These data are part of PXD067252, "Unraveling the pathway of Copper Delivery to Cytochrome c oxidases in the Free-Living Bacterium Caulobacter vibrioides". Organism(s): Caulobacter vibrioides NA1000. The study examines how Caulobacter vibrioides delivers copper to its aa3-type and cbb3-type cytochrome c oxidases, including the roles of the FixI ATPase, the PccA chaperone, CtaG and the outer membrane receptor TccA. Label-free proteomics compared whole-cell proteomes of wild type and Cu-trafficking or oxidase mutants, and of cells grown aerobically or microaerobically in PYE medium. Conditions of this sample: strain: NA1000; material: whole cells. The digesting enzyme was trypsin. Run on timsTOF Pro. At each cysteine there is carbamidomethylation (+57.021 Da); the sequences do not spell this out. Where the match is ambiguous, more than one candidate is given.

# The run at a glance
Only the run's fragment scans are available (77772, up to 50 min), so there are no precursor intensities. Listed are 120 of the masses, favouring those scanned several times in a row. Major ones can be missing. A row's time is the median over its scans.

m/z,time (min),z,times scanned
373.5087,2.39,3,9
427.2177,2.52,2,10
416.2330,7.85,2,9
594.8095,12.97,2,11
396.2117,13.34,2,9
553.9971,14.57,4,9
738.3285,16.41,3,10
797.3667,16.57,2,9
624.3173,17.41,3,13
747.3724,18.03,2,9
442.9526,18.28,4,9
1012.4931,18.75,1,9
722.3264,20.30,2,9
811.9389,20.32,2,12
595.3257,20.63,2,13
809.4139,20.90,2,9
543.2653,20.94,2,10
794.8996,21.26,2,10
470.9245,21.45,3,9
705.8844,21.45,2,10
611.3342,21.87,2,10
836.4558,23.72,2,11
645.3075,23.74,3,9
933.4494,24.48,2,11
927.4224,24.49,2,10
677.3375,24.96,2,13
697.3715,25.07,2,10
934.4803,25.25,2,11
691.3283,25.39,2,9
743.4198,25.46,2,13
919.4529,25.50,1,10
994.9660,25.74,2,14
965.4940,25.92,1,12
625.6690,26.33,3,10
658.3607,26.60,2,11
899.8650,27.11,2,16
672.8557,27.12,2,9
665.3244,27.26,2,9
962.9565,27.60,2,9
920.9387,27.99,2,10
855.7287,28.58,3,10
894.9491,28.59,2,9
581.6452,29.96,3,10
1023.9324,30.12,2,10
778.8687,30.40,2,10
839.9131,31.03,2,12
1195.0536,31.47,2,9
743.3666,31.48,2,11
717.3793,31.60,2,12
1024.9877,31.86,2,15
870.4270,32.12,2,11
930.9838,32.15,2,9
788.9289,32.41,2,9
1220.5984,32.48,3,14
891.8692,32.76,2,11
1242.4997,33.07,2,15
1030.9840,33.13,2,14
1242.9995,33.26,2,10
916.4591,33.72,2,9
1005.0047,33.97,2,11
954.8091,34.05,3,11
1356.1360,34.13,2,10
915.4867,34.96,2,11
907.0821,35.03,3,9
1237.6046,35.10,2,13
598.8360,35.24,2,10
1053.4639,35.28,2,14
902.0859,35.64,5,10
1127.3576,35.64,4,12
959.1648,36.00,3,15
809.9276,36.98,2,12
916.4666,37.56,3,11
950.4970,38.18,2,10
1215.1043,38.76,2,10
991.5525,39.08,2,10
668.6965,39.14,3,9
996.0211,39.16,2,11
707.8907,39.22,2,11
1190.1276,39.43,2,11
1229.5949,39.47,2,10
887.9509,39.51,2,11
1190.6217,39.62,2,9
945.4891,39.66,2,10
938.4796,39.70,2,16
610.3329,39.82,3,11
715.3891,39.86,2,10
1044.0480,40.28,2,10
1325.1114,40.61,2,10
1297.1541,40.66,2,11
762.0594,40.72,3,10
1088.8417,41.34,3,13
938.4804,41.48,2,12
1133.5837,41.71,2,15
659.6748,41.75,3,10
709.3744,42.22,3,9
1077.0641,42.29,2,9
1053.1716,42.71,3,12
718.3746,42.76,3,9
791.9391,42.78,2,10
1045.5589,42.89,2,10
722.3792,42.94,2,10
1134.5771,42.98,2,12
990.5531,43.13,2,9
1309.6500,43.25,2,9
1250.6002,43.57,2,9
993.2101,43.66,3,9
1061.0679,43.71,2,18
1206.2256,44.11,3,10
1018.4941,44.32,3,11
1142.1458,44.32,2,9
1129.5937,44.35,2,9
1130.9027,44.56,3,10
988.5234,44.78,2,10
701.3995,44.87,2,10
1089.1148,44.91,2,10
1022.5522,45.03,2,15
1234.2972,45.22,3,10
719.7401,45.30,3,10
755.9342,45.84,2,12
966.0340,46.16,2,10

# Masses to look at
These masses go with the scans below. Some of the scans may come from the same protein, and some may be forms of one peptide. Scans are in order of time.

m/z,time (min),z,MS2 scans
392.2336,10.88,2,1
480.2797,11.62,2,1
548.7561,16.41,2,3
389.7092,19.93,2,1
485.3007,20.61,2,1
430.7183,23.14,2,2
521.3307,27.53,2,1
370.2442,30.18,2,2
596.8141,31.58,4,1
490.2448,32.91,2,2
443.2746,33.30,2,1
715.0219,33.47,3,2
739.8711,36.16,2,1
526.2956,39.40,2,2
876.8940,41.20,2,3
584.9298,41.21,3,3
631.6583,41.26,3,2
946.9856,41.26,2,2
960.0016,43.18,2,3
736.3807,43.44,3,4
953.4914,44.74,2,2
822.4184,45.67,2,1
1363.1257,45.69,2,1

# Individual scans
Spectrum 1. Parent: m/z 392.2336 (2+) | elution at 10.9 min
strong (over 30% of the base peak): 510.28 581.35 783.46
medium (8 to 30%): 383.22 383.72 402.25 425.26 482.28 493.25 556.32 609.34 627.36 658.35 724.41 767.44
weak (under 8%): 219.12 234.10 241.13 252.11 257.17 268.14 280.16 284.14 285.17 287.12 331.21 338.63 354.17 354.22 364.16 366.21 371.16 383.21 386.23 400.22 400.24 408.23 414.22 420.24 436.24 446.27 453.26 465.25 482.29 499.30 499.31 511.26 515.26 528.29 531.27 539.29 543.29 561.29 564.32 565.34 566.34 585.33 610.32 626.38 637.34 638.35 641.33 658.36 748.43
Peptide call: RAGPAGVR
Reliability: 99%
What each peak is: 331.21 (y3), 402.25 (y4), 499.30 (y5), 556.32 (y6), 627.36 (y7), 285.17 (b3), 453.26 (b5), 510.28 (b6), 609.34 (b7), 482.28 (y5-NH3), 539.29 (y6-NH3), 268.14 (b3-NH3), 493.25 (b6-NH3), 425.26 (a5), 581.35 (a7), 383.72 (p-NH3++), 783.46 (p)

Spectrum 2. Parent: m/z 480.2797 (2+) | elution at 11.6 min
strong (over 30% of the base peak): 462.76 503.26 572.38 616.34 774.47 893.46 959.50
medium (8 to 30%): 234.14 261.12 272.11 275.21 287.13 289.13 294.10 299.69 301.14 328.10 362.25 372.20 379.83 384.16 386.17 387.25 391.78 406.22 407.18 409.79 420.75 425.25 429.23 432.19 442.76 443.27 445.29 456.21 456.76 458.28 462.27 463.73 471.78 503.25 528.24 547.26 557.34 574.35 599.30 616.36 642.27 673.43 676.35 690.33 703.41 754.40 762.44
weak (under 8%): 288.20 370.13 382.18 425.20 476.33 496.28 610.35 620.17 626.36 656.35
Peptide call: GQTTPISKK
Reliability: 99%
What each peak is: 275.21 (y2), 362.25 (y3), 572.38 (y5), 673.43 (y6), 774.47 (y7), 287.13 (b3), 442.76 (y8-H2O++)

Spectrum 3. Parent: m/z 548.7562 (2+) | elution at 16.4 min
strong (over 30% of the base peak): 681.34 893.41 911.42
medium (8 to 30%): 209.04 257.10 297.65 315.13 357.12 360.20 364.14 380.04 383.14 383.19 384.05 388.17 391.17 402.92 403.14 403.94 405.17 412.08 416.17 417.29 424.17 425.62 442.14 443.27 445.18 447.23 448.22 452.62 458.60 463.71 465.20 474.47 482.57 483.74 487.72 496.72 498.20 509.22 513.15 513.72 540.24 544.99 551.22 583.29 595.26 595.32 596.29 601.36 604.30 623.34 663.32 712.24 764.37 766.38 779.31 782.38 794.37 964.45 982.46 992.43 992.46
Peptide call: NAETSFSGQR
Reliability: 99%
What each peak is: 360.20 (y3), 447.23 (y4), 297.65 (y5++), 681.34 (y6), 782.38 (y7), 911.42 (y8), 982.46 (y9), 315.13 (b3), 416.17 (b4), 663.32 (y6-H2O), 764.37 (y7-H2O), 893.41 (y8-H2O), 964.45 (y9-H2O), 540.24 (p-NH3++), 465.20 (internal ETSF)

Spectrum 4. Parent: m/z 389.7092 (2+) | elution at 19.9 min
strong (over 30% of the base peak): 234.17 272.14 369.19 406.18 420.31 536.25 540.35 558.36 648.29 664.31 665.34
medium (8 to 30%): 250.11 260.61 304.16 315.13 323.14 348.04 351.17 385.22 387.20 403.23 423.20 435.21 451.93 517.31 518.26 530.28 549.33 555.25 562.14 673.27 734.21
Peptide call: LFDAQGK
Reliability: 45%
Also possible: IFDAQGK (prob. 45%)
The I/L forms fit the peaks equally well.
What each peak is for the leading candidate: 403.23 (y4), 518.26 (y5), 665.34 (y6), 385.22 (y4-H2O), 648.29 (y6-NH3)

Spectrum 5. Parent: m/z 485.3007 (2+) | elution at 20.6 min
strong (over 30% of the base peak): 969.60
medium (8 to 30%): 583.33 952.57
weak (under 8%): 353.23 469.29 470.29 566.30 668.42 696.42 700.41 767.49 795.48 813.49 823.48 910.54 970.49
Peptide call: RLGAANIVR
Reliability: 99%
What each peak is: 700.41 (y7), 813.49 (y8), 469.29 (b5), 583.33 (b6), 696.42 (b7), 795.48 (b8), 566.30 (b6-NH3), 668.42 (a7), 767.49 (a8), 969.60 (p)

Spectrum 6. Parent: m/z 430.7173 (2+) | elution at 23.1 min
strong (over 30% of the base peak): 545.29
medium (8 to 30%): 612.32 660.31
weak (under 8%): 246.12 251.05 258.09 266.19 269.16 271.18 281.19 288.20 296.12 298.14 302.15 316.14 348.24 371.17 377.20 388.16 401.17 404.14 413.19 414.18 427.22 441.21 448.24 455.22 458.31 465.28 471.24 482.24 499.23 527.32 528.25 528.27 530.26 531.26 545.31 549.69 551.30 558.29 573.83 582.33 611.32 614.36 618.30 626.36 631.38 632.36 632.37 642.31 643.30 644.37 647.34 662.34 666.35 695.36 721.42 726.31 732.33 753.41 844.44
Peptide call: SIDPCIR
Reliability: 98%
What each peak is: 288.20 (y2), 448.24 (y3), 545.29 (y4), 660.31 (y5), 271.18 (y2-NH3), 528.25 (y4-NH3), 642.31 (y5-H2O), 298.14 (b3-H2O), 258.09 (internal PC)

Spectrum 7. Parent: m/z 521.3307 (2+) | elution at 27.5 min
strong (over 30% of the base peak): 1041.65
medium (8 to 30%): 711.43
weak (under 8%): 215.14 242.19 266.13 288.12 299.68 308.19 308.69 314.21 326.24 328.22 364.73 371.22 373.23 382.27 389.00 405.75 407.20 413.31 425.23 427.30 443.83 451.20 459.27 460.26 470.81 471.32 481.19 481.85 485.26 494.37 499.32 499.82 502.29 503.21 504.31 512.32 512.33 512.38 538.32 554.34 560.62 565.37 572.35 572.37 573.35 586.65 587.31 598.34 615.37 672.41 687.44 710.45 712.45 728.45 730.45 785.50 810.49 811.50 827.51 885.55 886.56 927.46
Peptide call: TLVLLNGRR
Reliability: 90%
Also possible: TLVLINGRR (prob. 10%)
The I/L forms fit the peaks equally well.
What each peak is for the leading candidate: 502.29 (y4), 615.37 (y5), 308.19 (y5++), 728.45 (y6), 364.73 (y6++), 827.51 (y7), 470.81 (y8++), 215.14 (b2), 314.21 (b3), 711.43 (b7), 371.22 (y3-NH3), 485.26 (y4-NH3), 598.34 (y5-NH3), 299.68 (y5-NH3++), 810.49 (y7-NH3), 405.75 (y7-NH3++), 512.32 (p-H2O++), 1041.65 (p), 326.24 (internal LVL)

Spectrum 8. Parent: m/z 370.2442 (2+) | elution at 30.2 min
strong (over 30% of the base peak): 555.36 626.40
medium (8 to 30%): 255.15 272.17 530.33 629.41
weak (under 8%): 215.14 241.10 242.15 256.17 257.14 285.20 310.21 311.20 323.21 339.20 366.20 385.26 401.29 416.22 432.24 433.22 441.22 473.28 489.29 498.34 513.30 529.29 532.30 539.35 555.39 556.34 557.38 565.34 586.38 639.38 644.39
Peptide call: IAGLIPR
Reliability: 99%
What each peak is: 272.17 (y2), 385.26 (y3), 498.34 (y4), 555.36 (y5), 626.40 (y6), 242.15 (b3), 255.15 (y2-NH3)

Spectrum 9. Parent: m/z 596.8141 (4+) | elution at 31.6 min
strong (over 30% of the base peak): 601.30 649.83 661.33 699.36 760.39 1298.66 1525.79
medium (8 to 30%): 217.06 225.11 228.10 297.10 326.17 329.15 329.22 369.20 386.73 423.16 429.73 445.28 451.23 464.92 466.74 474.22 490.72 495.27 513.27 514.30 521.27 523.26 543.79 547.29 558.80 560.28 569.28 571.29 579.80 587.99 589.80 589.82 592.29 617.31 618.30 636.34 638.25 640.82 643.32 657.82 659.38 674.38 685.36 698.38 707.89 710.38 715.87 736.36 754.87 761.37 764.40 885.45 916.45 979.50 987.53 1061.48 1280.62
Peptide call: IKRNEFNSPDPVQVVTAEQGR
Reliability: 90%
What each peak is: 560.28 (y5), 661.33 (y6), 760.39 (y7), 987.53 (y9), 698.38 (y13++), 495.27 (b8++), 543.79 (b9++), 601.30 (b10++), 1298.66 (b11), 649.83 (b11++), 699.36 (b12++), 1525.79 (b13), 643.32 (y6-H2O), 885.45 (b7-NH3), 592.29 (b10-H2O++), 1280.62 (b11-H2O), 640.82 (b11-H2O++), 754.87 (b13-NH3++), 329.15 (internal AEQ)

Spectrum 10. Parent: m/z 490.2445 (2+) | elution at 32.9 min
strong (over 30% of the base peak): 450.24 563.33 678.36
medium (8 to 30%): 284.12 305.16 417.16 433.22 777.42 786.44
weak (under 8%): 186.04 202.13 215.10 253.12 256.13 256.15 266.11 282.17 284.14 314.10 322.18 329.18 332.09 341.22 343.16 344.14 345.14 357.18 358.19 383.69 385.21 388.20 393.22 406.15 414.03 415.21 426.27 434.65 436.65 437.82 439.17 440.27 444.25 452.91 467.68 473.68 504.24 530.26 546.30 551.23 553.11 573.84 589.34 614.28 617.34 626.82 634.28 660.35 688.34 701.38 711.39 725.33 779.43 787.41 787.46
Peptide call: DSVDIGAFR
Reliability: 99%
What each peak is: 322.18 (y2), 393.22 (y3), 450.24 (y4), 563.33 (y5), 282.17 (y5++), 678.36 (y6), 777.42 (y7), 417.16 (b4), 305.16 (y2-NH3), 433.22 (y4-NH3), 546.30 (y5-NH3), 660.35 (y6-H2O), 284.12 (b3-H2O), 215.10 (internal VD), 357.18 (internal DIGA)

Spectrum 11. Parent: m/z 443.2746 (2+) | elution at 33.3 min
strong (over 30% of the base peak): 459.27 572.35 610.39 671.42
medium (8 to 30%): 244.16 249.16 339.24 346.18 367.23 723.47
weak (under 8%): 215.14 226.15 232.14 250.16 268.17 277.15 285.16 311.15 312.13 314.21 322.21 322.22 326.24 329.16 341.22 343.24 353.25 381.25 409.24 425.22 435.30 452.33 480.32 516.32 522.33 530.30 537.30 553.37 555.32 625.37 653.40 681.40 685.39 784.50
Compared with scan 7, this peptide measures about 156.11 Da lighter. Shared peaks include that scan's b2 and b3. Shifted by that mass: scan 7's y4 to 346.18 (y3 here).
Peptide call: TLVLLNGR
Reliability: 80%
Also possible: TLVLINGR (prob. 10%)
The I/L forms fit the peaks equally well.
What each peak is for the leading candidate: 232.14 (y2), 346.18 (y3), 459.27 (y4), 572.35 (y5), 671.42 (y6), 784.50 (y7), 215.14 (b2), 314.21 (b3), 329.16 (y3-NH3), 555.32 (y5-NH3), 285.16 (internal LNG), 326.24 (internal LVL)
Looks chimeric with: YLGPLVPK/2 at m/z 443.77, with 244.16 (y2), 277.15 (b2), 343.24 (y3), 553.37 (y5), 610.39 (y6), 723.47 (y7)

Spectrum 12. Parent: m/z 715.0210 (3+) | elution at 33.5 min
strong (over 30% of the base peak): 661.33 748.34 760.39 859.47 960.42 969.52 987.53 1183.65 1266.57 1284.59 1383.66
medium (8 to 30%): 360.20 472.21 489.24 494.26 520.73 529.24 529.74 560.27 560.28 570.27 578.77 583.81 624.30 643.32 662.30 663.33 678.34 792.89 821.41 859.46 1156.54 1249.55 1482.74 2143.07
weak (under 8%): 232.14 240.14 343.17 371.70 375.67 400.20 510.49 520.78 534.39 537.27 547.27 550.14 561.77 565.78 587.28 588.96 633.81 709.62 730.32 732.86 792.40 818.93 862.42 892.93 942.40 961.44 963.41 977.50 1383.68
Relative to scan 9, the neutral mass is about 241.19 Da lighter. The peaks in common include scan 9's y5, y6, y7 and y9. Moved by the same mass, divided by the ion's charge: that scan's b11++ to 529.24 (b9++ here), b12++ to 578.77 (b10++ here), b13 to 1284.59 (b11 here).
Peptide call: RNEFNSPDPVQVVTAEQGR
Reliability: 99%
What each peak is: 360.20 (y3), 489.24 (y4), 560.28 (y5), 661.33 (y6), 760.39 (y7), 859.47 (y8), 987.53 (y9), 494.26 (y9++), 1183.65 (y11), 400.20 (b3), 547.27 (b4), 748.34 (b6), 960.42 (b8), 529.24 (b9++), 1156.54 (b10), 578.77 (b10++), 1284.59 (b11), 1383.66 (b12), 1482.74 (b13), 792.40 (b14++), 343.17 (y3-NH3), 472.21 (y4-NH3), 643.32 (y6-H2O), 371.70 (y7-H2O++), 969.52 (y9-H2O), 583.81 (y11-NH3++), 730.32 (b6-H2O), 942.40 (b8-H2O), 520.73 (b9-NH3++), 570.27 (b10-NH3++), 1266.57 (b11-H2O), 732.86 (b13-H2O++), 2143.07 (p), 537.27 (internal PDPVQ)

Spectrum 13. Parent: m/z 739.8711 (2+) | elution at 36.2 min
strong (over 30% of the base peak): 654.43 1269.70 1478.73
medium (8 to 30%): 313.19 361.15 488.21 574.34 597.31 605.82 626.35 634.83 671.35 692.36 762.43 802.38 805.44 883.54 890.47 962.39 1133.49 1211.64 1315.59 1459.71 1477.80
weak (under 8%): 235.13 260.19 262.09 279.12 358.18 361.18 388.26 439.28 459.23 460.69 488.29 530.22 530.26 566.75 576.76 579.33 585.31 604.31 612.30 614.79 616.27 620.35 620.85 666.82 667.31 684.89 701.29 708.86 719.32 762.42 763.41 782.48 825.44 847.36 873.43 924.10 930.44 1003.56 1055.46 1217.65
Peptide call: M[+15.9949]NVDLQSTWQLK
Reliability: 90%
What each peak is: 260.19 (y2), 388.26 (y3), 574.34 (y4), 762.42 (y6), 890.47 (y7), 1003.56 (y8), 1217.65 (y10), 262.09 (b2), 361.15 (b3), 873.43 (y7-NH3), 1315.59 (b11-NH3), 1478.73 (p)

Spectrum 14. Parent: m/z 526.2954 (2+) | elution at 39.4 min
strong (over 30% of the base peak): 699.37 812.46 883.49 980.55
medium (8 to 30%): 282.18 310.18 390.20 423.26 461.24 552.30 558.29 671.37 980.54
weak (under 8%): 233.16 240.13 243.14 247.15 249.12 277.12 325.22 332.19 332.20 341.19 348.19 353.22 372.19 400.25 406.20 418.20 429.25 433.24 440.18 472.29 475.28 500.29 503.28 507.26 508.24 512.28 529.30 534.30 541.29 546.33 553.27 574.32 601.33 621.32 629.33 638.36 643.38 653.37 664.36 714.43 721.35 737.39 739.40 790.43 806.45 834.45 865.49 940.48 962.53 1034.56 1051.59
Peptide call: APALFELYK
Reliability: 99%
What each peak is: 310.18 (y2), 423.26 (y3), 552.30 (y4), 699.37 (y5), 812.46 (y6), 883.49 (y7), 980.54 (y8), 240.13 (b3), 353.22 (b4), 500.29 (b5), 629.33 (b6), 534.30 (y4-H2O), 341.19 (y5-H2O++), 865.49 (y7-H2O), 962.53 (y8-H2O), 325.22 (a4), 601.33 (a6), 1051.59 (p), 277.12 (internal FE), 282.18 (internal PAL), 372.19 (internal LFE-H2O), 390.20 (internal LFE), 461.24 (internal ALFE), 503.28 (internal LFEL), 553.27 (internal FELY), 558.29 (internal PALFE), 671.37 (internal PALFEL)

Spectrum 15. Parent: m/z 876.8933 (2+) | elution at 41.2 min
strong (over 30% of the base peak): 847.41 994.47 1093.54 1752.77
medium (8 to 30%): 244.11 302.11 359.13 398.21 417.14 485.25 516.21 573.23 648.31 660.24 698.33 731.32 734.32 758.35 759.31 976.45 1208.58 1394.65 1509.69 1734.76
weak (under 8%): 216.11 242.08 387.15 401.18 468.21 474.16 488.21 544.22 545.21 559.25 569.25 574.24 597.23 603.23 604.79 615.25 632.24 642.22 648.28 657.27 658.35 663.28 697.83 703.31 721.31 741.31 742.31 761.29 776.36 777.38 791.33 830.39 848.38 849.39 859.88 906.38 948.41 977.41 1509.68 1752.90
Peptide call: GWDWDVFAQYSHNK
Reliability: 99%
What each peak is: 398.21 (y3), 485.25 (y4), 648.31 (y5), 776.36 (y6), 847.41 (y7), 994.47 (y8), 1093.54 (y9), 1208.58 (y10), 604.79 (y10++), 1394.65 (y11), 697.83 (y11++), 1509.68 (y12), 848.38 (y13++), 244.11 (b2), 359.13 (b3), 545.21 (b4), 660.24 (b5), 759.31 (b6), 906.38 (b7), 977.41 (b8), 468.21 (y4-NH3), 758.35 (y6-H2O), 830.39 (y7-NH3), 976.45 (y8-H2O), 642.22 (b5-H2O), 741.31 (b6-H2O), 216.11 (a2), 632.24 (a5), 731.32 (a6), 1752.77 (p), 302.11 (internal WD), 401.18 (internal WDV), 417.14 (internal DWD), 698.33 (y11++ iso1)

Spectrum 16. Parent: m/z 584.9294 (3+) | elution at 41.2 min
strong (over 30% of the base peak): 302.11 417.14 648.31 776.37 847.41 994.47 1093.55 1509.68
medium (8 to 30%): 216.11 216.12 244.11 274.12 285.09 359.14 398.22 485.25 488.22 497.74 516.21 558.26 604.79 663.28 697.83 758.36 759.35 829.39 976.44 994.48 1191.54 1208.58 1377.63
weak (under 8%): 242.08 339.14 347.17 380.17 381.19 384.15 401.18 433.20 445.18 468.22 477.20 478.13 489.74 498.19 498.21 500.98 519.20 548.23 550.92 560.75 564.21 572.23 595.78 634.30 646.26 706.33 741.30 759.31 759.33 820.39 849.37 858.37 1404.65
Same neutral mass as scan 15, at another charge and at about the same time. Recurring here: scan 15's y6, y7, y8, y9, y10, y10++, y11++ and y12.
Peptide call: GWDWDVFAQYSHNK
Reliability: 99%
What each peak is: 398.22 (y3), 485.25 (y4), 648.31 (y5), 776.37 (y6), 847.41 (y7), 994.47 (y8), 497.74 (y8++), 1093.55 (y9), 1208.58 (y10), 604.79 (y10++), 697.83 (y11++), 1509.68 (y12), 244.11 (b2), 359.14 (b3), 759.31 (b6), 381.19 (y3-NH3), 468.22 (y4-NH3), 758.36 (y6-H2O), 759.35 (y6-NH3), 380.17 (y6-NH3++), 829.39 (y7-H2O), 1191.54 (y10-NH3), 595.78 (y10-H2O++), 1377.63 (y11-NH3), 741.30 (b6-H2O), 216.11 (a2), 302.11 (internal WD), 339.14 (internal SHN), 401.18 (internal WDV), 417.14 (internal DWD), 516.21 (internal DWDV)

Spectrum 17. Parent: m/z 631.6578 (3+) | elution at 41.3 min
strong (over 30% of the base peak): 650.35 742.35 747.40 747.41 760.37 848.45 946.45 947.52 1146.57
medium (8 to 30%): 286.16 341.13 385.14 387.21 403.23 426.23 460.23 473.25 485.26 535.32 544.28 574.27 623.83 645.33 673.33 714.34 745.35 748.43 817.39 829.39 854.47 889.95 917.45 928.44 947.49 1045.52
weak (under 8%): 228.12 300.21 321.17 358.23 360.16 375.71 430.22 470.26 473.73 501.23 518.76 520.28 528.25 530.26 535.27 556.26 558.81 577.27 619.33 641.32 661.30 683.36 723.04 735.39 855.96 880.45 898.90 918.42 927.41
Peptide call: KACVDVSWVTPDFLAGK
Reliability: 99%
What each peak is: 535.32 (y5), 650.35 (y6), 747.40 (y7), 848.45 (y8), 947.52 (y9), 574.27 (b5), 673.33 (b6), 760.37 (b7), 946.45 (b8), 473.73 (b8++), 1045.52 (b9), 1146.57 (b10), 556.26 (b5-H2O), 742.35 (b7-H2O), 928.44 (b8-H2O), 544.28 (internal PDFLA)

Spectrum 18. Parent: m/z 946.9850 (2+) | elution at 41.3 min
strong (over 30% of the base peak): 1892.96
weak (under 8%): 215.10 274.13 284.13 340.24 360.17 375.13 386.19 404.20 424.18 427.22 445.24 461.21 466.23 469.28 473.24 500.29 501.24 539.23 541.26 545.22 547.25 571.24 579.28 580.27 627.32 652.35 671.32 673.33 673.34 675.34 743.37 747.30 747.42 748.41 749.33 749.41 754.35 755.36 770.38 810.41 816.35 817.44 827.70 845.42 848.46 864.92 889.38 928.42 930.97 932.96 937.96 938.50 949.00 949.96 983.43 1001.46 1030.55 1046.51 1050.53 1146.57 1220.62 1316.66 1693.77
Same neutral mass as scan 17, at another charge and at about the same time. The peaks in common include that scan's b6, b10 and y8.
Peptide call: KACVDVSWVTPDFLAGK
Reliability: 90%
What each peak is: 848.46 (y8), 1220.62 (y11), 360.17 (b3), 673.33 (b6), 1146.57 (b10), 845.42 (b15++), 671.32 (b12-NH3++), 864.92 (b16-H2O++), 937.96 (p-H2O++), 1892.96 (p)

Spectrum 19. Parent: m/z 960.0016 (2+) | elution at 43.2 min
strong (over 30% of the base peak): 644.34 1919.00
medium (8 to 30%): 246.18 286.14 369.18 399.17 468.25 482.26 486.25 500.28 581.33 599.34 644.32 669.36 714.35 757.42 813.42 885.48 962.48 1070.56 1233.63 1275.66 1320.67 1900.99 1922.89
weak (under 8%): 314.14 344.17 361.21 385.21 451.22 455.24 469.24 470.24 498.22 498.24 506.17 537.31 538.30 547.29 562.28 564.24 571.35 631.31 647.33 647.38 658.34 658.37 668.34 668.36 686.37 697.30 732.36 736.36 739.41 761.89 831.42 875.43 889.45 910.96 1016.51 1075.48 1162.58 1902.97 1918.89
Peptide call: GIDLTVSYGQQLPWDVK
Reliability: 99%
What each peak is: 246.18 (y2), 361.21 (y3), 547.29 (y4), 644.34 (y5), 757.42 (y6), 885.48 (y7), 1070.56 (y9), 1233.63 (y10), 1320.67 (y11), 286.14 (b3), 500.28 (b5), 599.34 (b6), 686.37 (b7), 1162.58 (b11), 1275.66 (b12), 739.41 (y6-H2O), 482.26 (b5-H2O), 581.33 (b6-H2O), 668.36 (b7-H2O), 831.42 (b8-H2O), 1016.51 (b10-H2O), 1919.00 (p), 314.14 (internal GQQ), 451.22 (internal TVSY), 498.24 (internal PWDV)

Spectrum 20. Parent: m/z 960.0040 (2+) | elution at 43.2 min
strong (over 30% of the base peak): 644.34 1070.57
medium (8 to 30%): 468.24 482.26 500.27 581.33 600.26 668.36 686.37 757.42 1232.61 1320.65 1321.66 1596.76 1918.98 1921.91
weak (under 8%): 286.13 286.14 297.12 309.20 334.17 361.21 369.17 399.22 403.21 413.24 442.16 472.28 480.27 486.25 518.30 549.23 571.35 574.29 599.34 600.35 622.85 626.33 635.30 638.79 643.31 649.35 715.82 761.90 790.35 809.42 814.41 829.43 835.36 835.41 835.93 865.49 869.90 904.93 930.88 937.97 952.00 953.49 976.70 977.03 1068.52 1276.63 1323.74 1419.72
Same precursor as scan 19 and at about the same time. Recurring here: that scan's b5, b6, b7, y3, y5, y6, y9 and y11.
Peptide call: GIDLTVSYGQQLPWDVK
Reliability: 99%
What each peak is: 361.21 (y3), 644.34 (y5), 757.42 (y6), 1070.57 (y9), 1320.65 (y11), 1419.72 (y12), 286.14 (b3), 399.22 (b4), 500.27 (b5), 599.34 (b6), 686.37 (b7), 626.33 (y5-H2O), 482.26 (b5-H2O), 581.33 (b6-H2O), 668.36 (b7-H2O), 472.28 (a5), 1918.98 (p), 1321.66 (y11 iso1)

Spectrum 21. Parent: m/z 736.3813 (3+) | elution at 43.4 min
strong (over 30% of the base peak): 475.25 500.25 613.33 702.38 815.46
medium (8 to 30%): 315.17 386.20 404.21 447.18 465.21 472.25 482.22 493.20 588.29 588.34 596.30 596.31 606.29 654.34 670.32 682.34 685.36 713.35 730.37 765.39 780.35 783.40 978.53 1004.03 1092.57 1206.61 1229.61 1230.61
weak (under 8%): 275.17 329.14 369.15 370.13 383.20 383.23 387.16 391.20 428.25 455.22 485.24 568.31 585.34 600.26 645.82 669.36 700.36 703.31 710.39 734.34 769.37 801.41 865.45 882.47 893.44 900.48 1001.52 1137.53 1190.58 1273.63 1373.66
Peptide call: NASNLISTVTNNYINIAEQK
Reliability: 99%
What each peak is: 275.17 (y2), 404.21 (y3), 475.25 (y4), 588.34 (y5), 702.38 (y6), 815.46 (y7), 978.53 (y8), 1092.57 (y9), 1206.61 (y10), 654.34 (y11++), 387.16 (b4), 500.25 (b5), 613.33 (b6), 700.36 (b7), 801.41 (b8), 900.48 (b9), 1001.52 (b10), 1229.61 (b12), 386.20 (y3-H2O), 685.36 (y6-NH3), 645.82 (y11-NH3++), 369.15 (b4-H2O), 370.13 (b4-NH3), 596.30 (b6-NH3), 783.40 (b8-H2O), 882.47 (b9-H2O), 472.25 (a5), 585.34 (a6), 730.37 (p-H2O+++), 315.17 (internal SNL), 329.14 (internal AEQ), 391.20 (internal NYI), 428.25 (internal SNLI), 493.20 (internal TNNY), 1230.61 (b12 iso1)

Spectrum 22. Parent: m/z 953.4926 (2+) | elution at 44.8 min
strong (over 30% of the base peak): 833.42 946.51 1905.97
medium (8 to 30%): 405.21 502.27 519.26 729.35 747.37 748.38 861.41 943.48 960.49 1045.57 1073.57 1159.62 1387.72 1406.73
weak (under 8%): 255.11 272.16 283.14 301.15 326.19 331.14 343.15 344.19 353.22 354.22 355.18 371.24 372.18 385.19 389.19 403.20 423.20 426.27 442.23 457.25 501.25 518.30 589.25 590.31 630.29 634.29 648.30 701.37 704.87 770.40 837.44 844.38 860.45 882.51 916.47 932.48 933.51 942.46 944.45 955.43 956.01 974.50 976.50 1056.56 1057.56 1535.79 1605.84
Peptide call: GGVSAFDLNVLPM[+15.9949]AITER
Reliability: 99%
What each peak is: 405.21 (y3), 833.42 (y7), 946.51 (y8), 1045.57 (y9), 1159.62 (y10), 1387.72 (y12), 1605.84 (y14), 301.15 (b4), 519.26 (b6), 634.29 (b7), 747.37 (b8), 861.41 (b9), 960.49 (b10), 1073.57 (b11), 882.51 (y8-CH4SO), 916.47 (y17-NH3++), 283.14 (b4-H2O), 501.25 (b6-H2O), 729.35 (b8-H2O), 844.38 (b9-NH3), 942.46 (b10-H2O), 932.48 (a10), 1905.97 (p), 442.23 (internal DLNV), 457.25 (internal VLPM[+15.9949])

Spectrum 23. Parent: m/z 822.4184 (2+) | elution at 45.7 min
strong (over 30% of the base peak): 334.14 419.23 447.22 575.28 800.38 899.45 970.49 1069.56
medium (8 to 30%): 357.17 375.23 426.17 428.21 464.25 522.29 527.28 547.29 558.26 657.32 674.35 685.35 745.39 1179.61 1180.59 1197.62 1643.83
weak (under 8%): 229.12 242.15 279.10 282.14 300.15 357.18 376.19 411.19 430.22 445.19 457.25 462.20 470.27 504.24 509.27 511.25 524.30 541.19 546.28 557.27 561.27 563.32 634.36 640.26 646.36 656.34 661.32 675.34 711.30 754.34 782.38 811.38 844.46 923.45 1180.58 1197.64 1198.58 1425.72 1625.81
Peptide call: FADLQVAVDYFDIK
Reliability: 99%
What each peak is: 375.23 (y3), 522.29 (y4), 685.35 (y5), 800.38 (y6), 899.45 (y7), 970.49 (y8), 1069.56 (y9), 1197.62 (y10), 1425.72 (y12), 334.14 (b3), 447.22 (b4), 575.28 (b5), 674.35 (b6), 745.39 (b7), 844.46 (b8), 1179.61 (y10-H2O), 1180.59 (y10-NH3), 557.27 (b5-H2O), 558.26 (b5-NH3), 656.34 (b6-H2O), 657.32 (b6-NH3), 419.23 (a4), 547.29 (a5), 646.36 (a6), 1643.83 (p), 229.12 (internal DL), 242.15 (internal LQ), 279.10 (internal DY), 300.15 (internal ADL), 376.19 (internal FDI), 426.17 (internal DYF), 428.21 (internal ADLQ), 541.19 (internal DYFD)

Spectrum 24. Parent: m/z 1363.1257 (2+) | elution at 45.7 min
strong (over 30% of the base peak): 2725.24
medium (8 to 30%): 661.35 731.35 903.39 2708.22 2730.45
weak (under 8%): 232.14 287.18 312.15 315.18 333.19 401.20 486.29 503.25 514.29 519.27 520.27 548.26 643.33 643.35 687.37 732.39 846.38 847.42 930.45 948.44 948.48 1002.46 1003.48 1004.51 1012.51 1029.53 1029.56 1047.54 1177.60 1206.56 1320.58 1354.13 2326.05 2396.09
Peptide call: DTIALFADTVEDNNGFVGDPDWTGR
Reliability: 99%
What each peak is: 232.14 (y2), 333.19 (y3), 519.27 (y4), 731.35 (y6), 903.39 (y8), 1002.46 (y9), 1206.56 (y11), 2396.09 (y22), 401.20 (b4), 514.29 (b5), 661.35 (b6), 732.39 (b7), 847.42 (b8), 948.48 (b9), 1047.54 (b10), 315.18 (y3-H2O), 312.15 (b3-H2O), 643.35 (b6-H2O), 930.45 (b9-H2O), 1029.53 (b10-H2O), 486.29 (a5), 1354.13 (p-H2O++), 2725.24 (p)

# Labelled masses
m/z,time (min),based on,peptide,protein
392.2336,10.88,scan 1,RAGPAGVR,TonB-dependent outer membrane receptor (A0A0H3C8S1)
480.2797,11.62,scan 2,GQTTPISKK,TonB-dependent outer membrane receptor (A0A0H3C8S1)
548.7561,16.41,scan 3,NAETSFSGQR,TonB-dependent outer membrane receptor (A0A0H3C8S1)
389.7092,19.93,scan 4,LFDAQGK (I or L uncertain),TonB-dependent outer membrane receptor (A0A0H3C8S1)
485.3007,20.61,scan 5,RLGAANIVR,TonB-dependent outer membrane receptor (A0A0H3C8S1)
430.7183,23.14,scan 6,SIDPCIR,TonB-dependent outer membrane receptor (A0A0H3C8S1)
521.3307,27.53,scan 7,TLVLLNGRR,TonB-dependent outer membrane receptor (A0A0H3C8S1)
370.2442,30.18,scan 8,IAGLIPR,TonB-dependent outer membrane receptor (A0A0H3C8S1)
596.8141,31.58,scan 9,IKRNEFNSPDPVQVVTAEQGR,TonB-dependent outer membrane receptor (A0A0H3C8S1)
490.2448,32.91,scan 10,DSVDIGAFR,TonB-dependent outer membrane receptor (A0A0H3C8S1)
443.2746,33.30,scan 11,TLVLLNGR (I or L uncertain),TonB-dependent outer membrane receptor (A0A0H3C8S1)
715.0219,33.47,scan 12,RNEFNSPDPVQVVTAEQGR,TonB-dependent outer membrane receptor (A0A0H3C8S1)
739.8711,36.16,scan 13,M[+15.9949]NVDLQSTWQLK,TonB-dependent outer membrane receptor (A0A0H3C8S1)
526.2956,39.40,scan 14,APALFELYK,TonB-dependent outer membrane receptor (A0A0H3C8S1)
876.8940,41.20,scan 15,GWDWDVFAQYSHNK,TonB-dependent outer membrane receptor (A0A0H3C8S1)
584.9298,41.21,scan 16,GWDWDVFAQYSHNK,TonB-dependent outer membrane receptor (A0A0H3C8S1)
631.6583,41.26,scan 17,KACVDVSWVTPDFLAGK,TonB-dependent outer membrane receptor (A0A0H3C8S1)
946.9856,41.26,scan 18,KACVDVSWVTPDFLAGK,TonB-dependent outer membrane receptor (A0A0H3C8S1)
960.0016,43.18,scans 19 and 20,GIDLTVSYGQQLPWDVK,TonB-dependent outer membrane receptor (A0A0H3C8S1)
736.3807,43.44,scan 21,NASNLISTVTNNYINIAEQK,TonB-dependent outer membrane receptor (A0A0H3C8S1)
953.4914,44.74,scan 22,GGVSAFDLNVLPM[+15.9949]AITER,TonB-dependent outer membrane receptor (A0A0H3C8S1)
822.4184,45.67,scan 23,FADLQVAVDYFDIK,TonB-dependent outer membrane receptor (A0A0H3C8S1)
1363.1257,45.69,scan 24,DTIALFADTVEDNNGFVGDPDWTGR,TonB-dependent outer membrane receptor (A0A0H3C8S1)

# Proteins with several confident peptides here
- Scans 1, 2, 3, 4, 5, 6, 7, 8, 9, 10, 11, 12, 13, 14, 15, 16, 17, 18, 19, 20, 21, 22, 23 and 24: 21 peptides of TonB-dependent outer membrane receptor (CCNA_01155, A0A0H3C8S1). These scans cover residues 50-70, 122-155, 246-252, 296-302, 447-460, 471-479, 485-509, 655-680, 743-756, 763-771, 791-810 and 813-866 of its 977 residues.